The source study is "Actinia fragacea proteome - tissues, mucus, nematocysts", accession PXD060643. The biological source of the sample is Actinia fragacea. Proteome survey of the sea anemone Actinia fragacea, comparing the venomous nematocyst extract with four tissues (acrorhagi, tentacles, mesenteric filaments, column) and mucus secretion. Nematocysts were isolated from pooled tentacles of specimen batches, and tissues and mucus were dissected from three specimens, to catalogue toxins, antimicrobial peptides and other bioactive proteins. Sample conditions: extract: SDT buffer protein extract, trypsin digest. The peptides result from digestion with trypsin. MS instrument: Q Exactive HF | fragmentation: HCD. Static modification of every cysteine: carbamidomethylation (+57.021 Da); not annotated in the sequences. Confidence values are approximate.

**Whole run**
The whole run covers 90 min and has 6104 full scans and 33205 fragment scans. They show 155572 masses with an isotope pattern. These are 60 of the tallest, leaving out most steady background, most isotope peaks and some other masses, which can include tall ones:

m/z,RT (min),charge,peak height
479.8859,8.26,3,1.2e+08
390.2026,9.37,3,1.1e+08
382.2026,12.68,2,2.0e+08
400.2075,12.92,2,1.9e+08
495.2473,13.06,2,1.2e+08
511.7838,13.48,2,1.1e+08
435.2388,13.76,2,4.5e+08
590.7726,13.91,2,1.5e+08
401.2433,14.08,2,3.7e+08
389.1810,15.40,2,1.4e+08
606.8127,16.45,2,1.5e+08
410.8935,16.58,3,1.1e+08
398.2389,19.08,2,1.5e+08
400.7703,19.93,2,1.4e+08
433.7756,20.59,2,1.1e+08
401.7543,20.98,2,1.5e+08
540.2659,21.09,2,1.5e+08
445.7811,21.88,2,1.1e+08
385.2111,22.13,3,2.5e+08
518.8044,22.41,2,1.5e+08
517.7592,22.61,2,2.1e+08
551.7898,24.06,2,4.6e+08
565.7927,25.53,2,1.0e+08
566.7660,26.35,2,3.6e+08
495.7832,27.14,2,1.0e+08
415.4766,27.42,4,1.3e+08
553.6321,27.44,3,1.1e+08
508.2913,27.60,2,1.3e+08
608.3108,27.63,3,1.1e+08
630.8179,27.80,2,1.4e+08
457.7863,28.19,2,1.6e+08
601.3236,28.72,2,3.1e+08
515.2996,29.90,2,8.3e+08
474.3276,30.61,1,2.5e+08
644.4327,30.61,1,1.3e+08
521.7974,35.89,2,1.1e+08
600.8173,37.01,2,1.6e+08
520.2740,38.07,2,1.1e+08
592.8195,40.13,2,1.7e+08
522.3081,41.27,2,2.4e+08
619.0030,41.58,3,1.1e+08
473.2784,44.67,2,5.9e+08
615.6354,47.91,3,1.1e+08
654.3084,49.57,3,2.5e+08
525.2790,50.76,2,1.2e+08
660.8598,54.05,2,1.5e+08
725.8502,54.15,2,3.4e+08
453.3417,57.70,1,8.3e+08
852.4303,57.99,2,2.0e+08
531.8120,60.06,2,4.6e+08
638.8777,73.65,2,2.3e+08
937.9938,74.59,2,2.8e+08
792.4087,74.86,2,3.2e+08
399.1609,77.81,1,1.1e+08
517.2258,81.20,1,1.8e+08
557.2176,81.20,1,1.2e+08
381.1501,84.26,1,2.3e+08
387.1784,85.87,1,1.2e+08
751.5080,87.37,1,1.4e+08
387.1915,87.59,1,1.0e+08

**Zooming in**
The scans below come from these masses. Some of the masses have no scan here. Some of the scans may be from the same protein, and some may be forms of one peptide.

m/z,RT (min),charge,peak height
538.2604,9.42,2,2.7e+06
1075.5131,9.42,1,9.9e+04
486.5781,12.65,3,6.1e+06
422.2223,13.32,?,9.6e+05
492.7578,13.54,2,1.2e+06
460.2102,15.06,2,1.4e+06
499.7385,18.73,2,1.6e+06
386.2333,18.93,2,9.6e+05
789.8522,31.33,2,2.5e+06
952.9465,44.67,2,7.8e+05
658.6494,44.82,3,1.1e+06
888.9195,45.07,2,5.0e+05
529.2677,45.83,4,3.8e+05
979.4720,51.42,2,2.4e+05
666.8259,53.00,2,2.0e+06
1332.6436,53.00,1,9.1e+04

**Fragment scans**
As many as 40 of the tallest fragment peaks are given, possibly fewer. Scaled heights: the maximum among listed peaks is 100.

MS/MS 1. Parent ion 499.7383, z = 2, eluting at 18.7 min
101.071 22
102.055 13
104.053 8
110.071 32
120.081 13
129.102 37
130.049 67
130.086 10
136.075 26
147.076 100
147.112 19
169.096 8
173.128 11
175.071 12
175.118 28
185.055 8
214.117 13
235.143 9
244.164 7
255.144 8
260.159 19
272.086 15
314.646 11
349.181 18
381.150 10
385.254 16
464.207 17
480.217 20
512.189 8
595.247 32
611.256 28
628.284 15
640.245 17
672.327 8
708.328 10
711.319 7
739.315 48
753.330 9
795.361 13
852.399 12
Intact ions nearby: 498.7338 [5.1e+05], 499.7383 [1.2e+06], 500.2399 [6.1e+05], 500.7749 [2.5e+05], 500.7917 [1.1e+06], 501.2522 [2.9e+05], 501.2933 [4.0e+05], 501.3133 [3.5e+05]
Peaks accounted for: 101.07 = imm. Q, 102.06 = imm. E, 104.05 = imm. M, 110.07 = imm. H, 130.05 = y(1)-NH3, 147.08 = y(1), 214.12 = b(2), 260.16 = y(2), 381.15 = NEH internal, 480.22 = b(4), 512.19 = NEHM internal, 611.26 = b(5), 711.32 = a(6), 739.32 = b(6), 852.40 = b(7)
Leading candidate: VNEHMQLQ (98%)
Protein: Rootletin-like isoform X2 (LOC116290534, A0A6P8HLA1, Actinia tenebrosa)

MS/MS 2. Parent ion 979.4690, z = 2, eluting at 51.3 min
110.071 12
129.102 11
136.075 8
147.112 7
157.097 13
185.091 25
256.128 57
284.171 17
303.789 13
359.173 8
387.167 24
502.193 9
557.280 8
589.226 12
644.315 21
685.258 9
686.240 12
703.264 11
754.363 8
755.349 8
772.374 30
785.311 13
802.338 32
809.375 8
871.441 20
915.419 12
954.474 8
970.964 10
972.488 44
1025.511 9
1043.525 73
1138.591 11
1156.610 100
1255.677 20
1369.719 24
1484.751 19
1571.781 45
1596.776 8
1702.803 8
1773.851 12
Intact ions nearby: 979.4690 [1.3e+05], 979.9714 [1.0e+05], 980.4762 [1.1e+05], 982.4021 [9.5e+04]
Peaks accounted for: 110.07 = imm. H, 129.10 = y(1)-H2O, 147.11 = y(1), 157.10 = a(2), 185.09 = b(2), 256.13 = b(3), 284.17 = y(2), 359.17 = a(4), 387.17 = b(4), 502.19 = PAMSD internal, 557.28 = y(4), 589.23 = b(6), 644.32 = y(5), 685.26 = b(7)-H2O, 686.24 = b(7)-NH3, 703.26 = b(7), 754.36 = y(6)-H2O, 755.35 = y(6)-NH3, 772.37 = y(6), 785.31 = b(8)-NH3, 802.34 = b(8), 871.44 = y(7), 915.42 = b(9), 954.47 = y(8)-H2O, 970.96 = prec-NH3 2+, 972.49 = y(8), 1025.51 = y(9)-H2O, 1043.53 = y(9), 1138.59 = y(10)-H2O, 1156.61 = y(10), 1255.68 = y(11), 1369.72 = y(12), 1484.75 = y(13), 1571.78 = y(14), 1702.80 = y(15), 1773.85 = y(16)
Leading candidate: SPAMSDNVLATVQSCIHK (90%)
Protein: Rootletin-like isoform X2 (LOC116290534, A0A6P8HLA1, Actinia tenebrosa)

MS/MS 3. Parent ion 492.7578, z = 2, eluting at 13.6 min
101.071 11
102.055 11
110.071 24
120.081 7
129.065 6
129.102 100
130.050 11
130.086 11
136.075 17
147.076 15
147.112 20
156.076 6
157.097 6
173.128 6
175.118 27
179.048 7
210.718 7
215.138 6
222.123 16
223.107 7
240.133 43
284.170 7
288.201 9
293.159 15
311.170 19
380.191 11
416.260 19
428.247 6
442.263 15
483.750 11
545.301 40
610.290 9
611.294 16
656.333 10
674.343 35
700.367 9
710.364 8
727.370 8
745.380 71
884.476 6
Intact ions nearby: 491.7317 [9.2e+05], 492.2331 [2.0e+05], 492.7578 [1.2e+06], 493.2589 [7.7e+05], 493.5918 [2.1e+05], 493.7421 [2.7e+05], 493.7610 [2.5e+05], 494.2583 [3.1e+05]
Peaks accounted for: 101.07 = imm. Q, 102.06 = imm. E, 175.12 = y(1), 222.12 = b(2)-H2O, 223.11 = b(2)-NH3, 240.13 = b(2), 288.20 = y(2), 293.16 = b(3)-H2O, 311.17 = b(3), 416.26 = y(3), 483.75 = prec-H2O 2+, 545.30 = y(4), 656.33 = y(5)-H2O, 674.34 = y(5), 727.37 = y(6)-H2O, 745.38 = y(6)
Leading candidate: (pyro)-QKAEEQLR (99%)
Protein: Rootletin-like isoform X2 (LOC116290534, A0A6P8HLA1, Actinia tenebrosa)

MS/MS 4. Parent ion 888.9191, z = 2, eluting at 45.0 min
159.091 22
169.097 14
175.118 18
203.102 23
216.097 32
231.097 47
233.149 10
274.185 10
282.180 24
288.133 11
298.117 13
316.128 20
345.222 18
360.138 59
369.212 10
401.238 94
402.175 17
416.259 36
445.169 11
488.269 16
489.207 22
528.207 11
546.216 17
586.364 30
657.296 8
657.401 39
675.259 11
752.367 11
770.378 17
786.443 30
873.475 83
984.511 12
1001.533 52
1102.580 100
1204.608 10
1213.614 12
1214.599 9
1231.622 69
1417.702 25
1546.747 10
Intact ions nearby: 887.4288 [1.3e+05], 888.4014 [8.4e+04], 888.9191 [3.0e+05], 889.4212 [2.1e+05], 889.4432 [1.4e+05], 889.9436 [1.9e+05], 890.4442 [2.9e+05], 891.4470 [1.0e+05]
Peaks accounted for: 159.09 = imm. W, 175.12 = y(1), 203.10 = a(2), 216.10 = QS internal, 231.10 = b(2), 274.19 = y(2), 288.13 = EW-CO internal, 298.12 = EW-H2O internal, 316.13 = EW internal, 345.22 = y(3), 360.14 = b(3), 416.26 = y(4), 445.17 = EEW internal, 528.21 = b(4)-H2O, 546.22 = b(4), 586.36 = y(6), 657.40 = y(7), 675.26 = b(5), 786.44 = y(8), 873.48 = y(9), 984.51 = y(10)-NH3, 1001.53 = y(10), 1102.58 = y(11), 1213.61 = y(12)-H2O, 1214.60 = y(12)-NH3, 1231.62 = y(12), 1417.70 = y(13), 1546.75 = y(14)
Leading candidate: TEEWETQSEAGIAAVR (99%)
Protein: Rootletin-like isoform X2 (LOC116290534, A0A6P8HLA1, Actinia tenebrosa)

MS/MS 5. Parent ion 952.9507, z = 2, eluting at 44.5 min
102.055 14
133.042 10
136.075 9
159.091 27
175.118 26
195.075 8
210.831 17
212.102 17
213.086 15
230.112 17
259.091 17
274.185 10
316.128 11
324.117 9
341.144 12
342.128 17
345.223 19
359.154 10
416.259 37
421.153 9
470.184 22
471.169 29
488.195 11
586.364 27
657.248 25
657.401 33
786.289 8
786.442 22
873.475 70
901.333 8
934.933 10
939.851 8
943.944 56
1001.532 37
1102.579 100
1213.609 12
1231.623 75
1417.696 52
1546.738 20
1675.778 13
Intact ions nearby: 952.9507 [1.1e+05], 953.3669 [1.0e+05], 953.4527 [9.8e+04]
Relative to scan 4, the neutral mass is about 128.06 Da heavier. Recurring here: scan 4's y(7), y(8), y(9), y(10), y(11), y(12), y(13) and y(14). Shifted by that mass: scan 4's b(2) to 359.15 (b(3) here), b(3) to 488.20 (b(4) here).
Peaks accounted for: 102.06 = imm. E, 159.09 = imm. W, 175.12 = y(1), 212.10 = b(2)-H2O, 213.09 = b(2)-NH3, 230.11 = b(2), 259.09 = EE internal, 274.19 = y(2), 316.13 = EW internal, 341.14 = b(3)-H2O, 342.13 = b(3)-NH3, 345.22 = y(3), 359.15 = b(3), 416.26 = y(4), 470.18 = b(4)-H2O, 471.17 = b(4)-NH3, 488.20 = b(4), 586.36 = y(6), 657.25 = b(5)-NH3, 657.40 = y(7), 786.29 = b(6)-NH3, 786.44 = y(8), 873.48 = y(9), 943.94 = prec-H2O 2+, 1001.53 = y(10), 1102.58 = y(11), 1213.61 = y(12)-H2O, 1231.62 = y(12), 1417.70 = y(13), 1546.74 = y(14), 1675.78 = y(15)
Leading candidate: QTEEWETQSEAGIAAVR (99%)
Protein: Rootletin-like isoform X2 (LOC116290534, A0A6P8HLA1, Actinia tenebrosa)

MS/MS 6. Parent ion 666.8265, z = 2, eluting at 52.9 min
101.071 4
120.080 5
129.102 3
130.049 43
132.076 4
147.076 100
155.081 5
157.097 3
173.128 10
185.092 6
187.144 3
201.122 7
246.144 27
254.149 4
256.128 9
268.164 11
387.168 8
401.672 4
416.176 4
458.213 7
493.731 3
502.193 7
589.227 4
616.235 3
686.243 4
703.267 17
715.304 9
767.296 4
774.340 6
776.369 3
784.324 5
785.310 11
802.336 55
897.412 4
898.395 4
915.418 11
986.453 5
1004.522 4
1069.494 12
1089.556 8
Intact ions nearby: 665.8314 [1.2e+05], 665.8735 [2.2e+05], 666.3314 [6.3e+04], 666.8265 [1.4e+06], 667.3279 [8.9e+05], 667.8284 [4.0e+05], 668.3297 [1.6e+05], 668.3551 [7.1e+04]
Relative to scan 2, this peptide measures about 625.29 Da lighter. The peaks in common include scan 2's b(2), b(3), b(4), b(6), b(7), b(8) and b(9).
Peaks accounted for: 101.07 = imm. Q, 130.05 = y(1)-NH3, 147.08 = y(1), 157.10 = a(2), 173.13 = TV-CO internal, 185.09 = b(2), 201.12 = TV internal, 246.14 = y(2), 256.13 = b(3), 387.17 = b(4), 416.18 = SDNV internal, 502.19 = PAMSD internal, 589.23 = b(6), 616.24 = PAMSDN internal, 686.24 = b(7)-NH3, 703.27 = b(7), 774.34 = a(8), 784.32 = b(8)-H2O, 785.31 = b(8)-NH3, 802.34 = b(8), 897.41 = b(9)-H2O, 898.40 = b(9)-NH3, 915.42 = b(9), 986.45 = b(10), 1069.49 = b(11)-H2O
Leading candidate: SPAMSDNVLATVQ (99%)
Protein: Rootletin-like isoform X2 (LOC116290534, A0A6P8HLA1, Actinia tenebrosa)

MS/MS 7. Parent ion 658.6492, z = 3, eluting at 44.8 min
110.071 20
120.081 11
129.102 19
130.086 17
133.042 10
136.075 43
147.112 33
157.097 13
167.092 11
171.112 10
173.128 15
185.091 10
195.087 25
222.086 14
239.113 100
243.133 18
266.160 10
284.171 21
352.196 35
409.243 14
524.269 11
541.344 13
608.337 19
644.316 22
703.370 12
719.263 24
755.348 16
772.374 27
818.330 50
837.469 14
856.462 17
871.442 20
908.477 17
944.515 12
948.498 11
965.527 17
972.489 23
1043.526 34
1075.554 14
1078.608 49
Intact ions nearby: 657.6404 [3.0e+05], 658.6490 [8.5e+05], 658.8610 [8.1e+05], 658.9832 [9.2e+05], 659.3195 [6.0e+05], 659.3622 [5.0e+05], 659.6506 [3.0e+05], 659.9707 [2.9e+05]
Relative to scan 2, the neutral mass is about 16.00 Da heavier. Shared peaks include scan 2's b(2), y(1), y(2), y(5), y(6), y(7), y(8) and y(9). Shifted by that mass: that scan's b(7) to 719.26, b(8) to 818.33.
Peaks accounted for: 110.07 = imm. H, 129.10 = y(1)-H2O, 130.09 = y(1)-NH3, 133.04 = imm. C(cam), 147.11 = y(1), 157.10 = a(2), 185.09 = b(2), 266.16 = y(2)-H2O, 284.17 = y(2), 644.32 = y(5), 719.26 = b(7), 755.35 = y(6)-NH3, 772.37 = y(6), 818.33 = b(8), 871.44 = y(7), 972.49 = y(8), 1043.53 = y(9)
Leading candidate: SPAM(ox)SDNVLATVQSCIHK (99%)
Protein: Rootletin-like isoform X2 (LOC116290534, A0A6P8HLA1, Actinia tenebrosa)

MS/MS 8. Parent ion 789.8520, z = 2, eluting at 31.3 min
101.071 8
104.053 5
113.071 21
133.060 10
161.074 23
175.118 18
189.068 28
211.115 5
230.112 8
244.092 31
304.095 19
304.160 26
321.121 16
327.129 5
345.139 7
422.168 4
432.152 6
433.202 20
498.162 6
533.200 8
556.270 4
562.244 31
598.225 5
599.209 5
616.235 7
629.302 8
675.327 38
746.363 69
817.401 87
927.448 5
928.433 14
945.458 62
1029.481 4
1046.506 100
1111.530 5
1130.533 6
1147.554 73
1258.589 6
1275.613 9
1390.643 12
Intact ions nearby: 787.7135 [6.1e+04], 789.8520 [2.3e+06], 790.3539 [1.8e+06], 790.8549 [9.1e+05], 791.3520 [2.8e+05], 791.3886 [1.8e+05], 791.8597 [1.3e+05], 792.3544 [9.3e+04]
Peaks accounted for: 101.07 = imm. Q, 104.05 = imm. M, 161.07 = a(2), 175.12 = y(1), 189.07 = b(2), 230.11 = QT internal, 244.09 = DQ internal, 304.10 = b(3), 304.16 = y(2), 327.13 = DQT-H2O internal, 345.14 = DQT internal, 432.15 = b(4), 433.20 = y(3), 533.20 = b(5), 562.24 = y(4), 616.24 = b(6)-H2O, 629.30 = y(11)-H2O 2+, 675.33 = y(5), 746.36 = y(6), 817.40 = y(7), 927.45 = y(8)-H2O, 928.43 = y(8)-NH3, 945.46 = y(8), 1029.48 = y(9)-NH3, 1046.51 = y(9), 1130.53 = y(10)-NH3, 1147.55 = y(10), 1258.59 = y(11)-NH3, 1275.61 = y(11), 1390.64 = y(12)
Leading candidate: GMDQTTQAALEEER (99%)
Protein: Rootletin-like isoform X2 (LOC116290534, A0A6P8HLA1, Actinia tenebrosa)

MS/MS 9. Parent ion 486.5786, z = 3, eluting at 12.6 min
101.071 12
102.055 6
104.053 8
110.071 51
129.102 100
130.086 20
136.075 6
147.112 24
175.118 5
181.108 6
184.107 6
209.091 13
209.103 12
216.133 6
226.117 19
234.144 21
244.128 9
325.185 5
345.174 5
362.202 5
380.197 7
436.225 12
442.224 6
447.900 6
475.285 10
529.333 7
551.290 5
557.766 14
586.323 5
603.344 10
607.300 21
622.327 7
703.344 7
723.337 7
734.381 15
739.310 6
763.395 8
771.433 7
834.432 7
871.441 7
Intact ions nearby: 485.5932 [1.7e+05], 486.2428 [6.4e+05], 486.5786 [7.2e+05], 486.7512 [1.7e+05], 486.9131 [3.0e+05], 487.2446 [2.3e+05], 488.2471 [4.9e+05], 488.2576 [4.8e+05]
Peaks accounted for: 101.07 = imm. Q, 102.06 = imm. E, 104.05 = imm. M, 110.07 = imm. H, 129.10 = y(1)-H2O, 130.09 = y(1)-NH3, 147.11 = y(1), 216.13 = a(2), 226.12 = b(2)-H2O, 234.14 = y(2), 244.13 = b(2), 325.19 = b(3)-H2O, 345.17 = y(3)-NH3, 362.20 = y(3), 436.23 = y(7) 2+, 447.90 = y(11) 3+, 475.29 = y(4), 557.77 = y(9) 2+, 586.32 = y(5)-NH3, 603.34 = y(5), 607.30 = y(10) 2+, 723.34 = b(6), 734.38 = y(6), 871.44 = y(7)
Leading candidate: DKVNEHMQLQSK as its M+1 isotope (99%)
Protein: Rootletin-like isoform X2 (LOC116290534, A0A6P8HLA1, Actinia tenebrosa)

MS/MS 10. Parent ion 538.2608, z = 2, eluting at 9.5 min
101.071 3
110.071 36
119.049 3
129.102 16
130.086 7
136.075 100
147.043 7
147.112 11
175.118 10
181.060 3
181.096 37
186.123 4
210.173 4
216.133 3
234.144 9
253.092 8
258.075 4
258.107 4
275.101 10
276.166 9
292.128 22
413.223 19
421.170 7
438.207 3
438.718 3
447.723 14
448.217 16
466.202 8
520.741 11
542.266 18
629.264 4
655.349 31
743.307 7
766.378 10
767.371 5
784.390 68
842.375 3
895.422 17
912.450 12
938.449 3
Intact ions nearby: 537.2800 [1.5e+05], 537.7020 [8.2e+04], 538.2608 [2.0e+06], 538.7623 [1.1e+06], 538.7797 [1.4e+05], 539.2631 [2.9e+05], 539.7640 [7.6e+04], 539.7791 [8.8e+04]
Peaks accounted for: 101.07 = imm. Q, 110.07 = imm. H, 136.08 = imm. Y, 175.12 = y(1), 258.11 = QE internal, 275.10 = b(2)-NH3, 276.17 = y(2), 292.13 = b(2), 413.22 = y(3), 421.17 = b(3), 447.72 = y(7)-H2O 2+, 448.22 = y(7)-NH3 2+, 542.27 = y(4), 655.35 = y(5), 766.38 = y(6)-H2O, 767.37 = y(6)-NH3, 784.39 = y(6), 895.42 = y(7)-NH3, 912.45 = y(7)
Leading candidate: YQELEHTR (99%)
Protein: Rootletin-like isoform X2 (LOC116290534, A0A6P8HLA1, Actinia tenebrosa)

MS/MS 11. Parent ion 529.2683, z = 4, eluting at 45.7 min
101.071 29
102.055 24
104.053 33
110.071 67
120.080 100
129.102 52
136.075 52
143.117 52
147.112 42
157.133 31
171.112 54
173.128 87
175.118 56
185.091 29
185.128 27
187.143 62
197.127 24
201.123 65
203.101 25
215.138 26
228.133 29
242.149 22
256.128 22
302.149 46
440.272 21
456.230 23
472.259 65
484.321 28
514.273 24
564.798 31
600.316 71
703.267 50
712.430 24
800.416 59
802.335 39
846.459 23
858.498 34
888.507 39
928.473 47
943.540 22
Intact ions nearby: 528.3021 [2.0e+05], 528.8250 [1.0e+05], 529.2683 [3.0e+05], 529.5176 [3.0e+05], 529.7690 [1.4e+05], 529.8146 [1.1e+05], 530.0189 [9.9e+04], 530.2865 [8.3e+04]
Compared with scan 2, the neutral mass is about 156.12 Da heavier. The peaks in common include scan 2's b(2), b(3), b(7) and b(8).
Peaks accounted for: 101.07 = imm. Q, 104.05 = imm. M, 110.07 = imm. H, 175.12 = y(1), 185.09 = b(2), 228.13 = a(3), 256.13 = b(3), 440.27 = y(3), 456.23 = y(7)-NH3 2+, 514.27 = y(8) 2+, 564.80 = y(9) 2+, 600.32 = y(10) 2+, 703.27 = b(7), 800.42 = y(6), 802.34 = b(8), 928.47 = y(7)
Leading candidate: SPAMSDNVLATVQSCIHKR (99%)
Protein: Rootletin-like isoform X2 (LOC116290534, A0A6P8HLA1, Actinia tenebrosa)

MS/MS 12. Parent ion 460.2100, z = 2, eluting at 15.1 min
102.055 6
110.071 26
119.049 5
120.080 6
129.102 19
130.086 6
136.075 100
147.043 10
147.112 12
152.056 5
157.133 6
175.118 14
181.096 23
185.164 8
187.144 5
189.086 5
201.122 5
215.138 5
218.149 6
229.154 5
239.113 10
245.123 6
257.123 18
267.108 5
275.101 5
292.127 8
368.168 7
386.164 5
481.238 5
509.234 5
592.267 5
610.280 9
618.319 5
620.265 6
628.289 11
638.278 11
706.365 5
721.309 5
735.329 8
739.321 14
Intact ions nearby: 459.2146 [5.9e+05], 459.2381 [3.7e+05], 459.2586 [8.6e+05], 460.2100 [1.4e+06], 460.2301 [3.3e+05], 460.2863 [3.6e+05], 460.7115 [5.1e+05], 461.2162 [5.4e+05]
Relative to scan 10, the neutral mass is about 156.10 Da lighter. The peaks in common include scan 10's b(2). Moved by the same mass: scan 10's y(3) to 257.12 (y(2) here), y(4) to 386.16 (y(3) here), y(6) to 628.29 (y(5) here).
Peaks accounted for: 102.06 = y(1)-H2O, 110.07 = imm. H, 136.08 = imm. Y, 239.11 = y(2)-H2O, 257.12 = y(2), 267.11 = EH internal, 275.10 = b(2)-NH3, 292.13 = b(2), 386.16 = y(3), 481.24 = y(4)-H2O, 509.23 = ELEH internal, 610.28 = y(5)-H2O, 628.29 = y(5), 739.32 = y(6)-NH3
Leading candidate: YQELEHT (80%); else anything else (20%)
Protein: Rootletin-like isoform X2 (LOC116290534, A0A6P8HLA1, Actinia tenebrosa), if the peptide is right

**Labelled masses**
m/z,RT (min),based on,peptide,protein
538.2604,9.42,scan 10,YQELEHTR,Rootletin-like isoform X2 (A0A6P8HLA1)
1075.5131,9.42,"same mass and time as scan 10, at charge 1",YQELEHTR,Rootletin-like isoform X2 (A0A6P8HLA1)
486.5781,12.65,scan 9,DKVNEHMQLQSK as its M+1 isotope,Rootletin-like isoform X2 (A0A6P8HLA1)
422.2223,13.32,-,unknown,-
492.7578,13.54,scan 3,(pyro)-QKAEEQLR,Rootletin-like isoform X2 (A0A6P8HLA1)
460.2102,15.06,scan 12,YQELEHT (uncertain),"Rootletin-like isoform X2 (A0A6P8HLA1), if the peptide is right"
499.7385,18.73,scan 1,VNEHMQLQ,Rootletin-like isoform X2 (A0A6P8HLA1)
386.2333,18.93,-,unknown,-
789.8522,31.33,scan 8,GMDQTTQAALEEER,Rootletin-like isoform X2 (A0A6P8HLA1)
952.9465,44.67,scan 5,QTEEWETQSEAGIAAVR,Rootletin-like isoform X2 (A0A6P8HLA1)
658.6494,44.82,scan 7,SPAM(ox)SDNVLATVQSCIHK,Rootletin-like isoform X2 (A0A6P8HLA1)
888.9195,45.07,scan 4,TEEWETQSEAGIAAVR,Rootletin-like isoform X2 (A0A6P8HLA1)
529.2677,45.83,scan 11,SPAMSDNVLATVQSCIHKR,Rootletin-like isoform X2 (A0A6P8HLA1)
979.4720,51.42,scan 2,SPAMSDNVLATVQSCIHK,Rootletin-like isoform X2 (A0A6P8HLA1)
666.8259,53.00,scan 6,SPAMSDNVLATVQ,Rootletin-like isoform X2 (A0A6P8HLA1)
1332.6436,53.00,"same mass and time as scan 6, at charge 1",SPAMSDNVLATVQ,Rootletin-like isoform X2 (A0A6P8HLA1)

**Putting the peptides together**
- Scans 1, 2, 3, 4, 5, 6, 7, 8, 9, 10 and 11: 10 peptides of Rootletin-like isoform X2 (LOC116290534, A0A6P8HLA1, Actinia tenebrosa). These scans cover residues 368-381, 385-404, 434-441, 454-470 and 542-560 of its 2150 residues. Scan 12 may belong here too.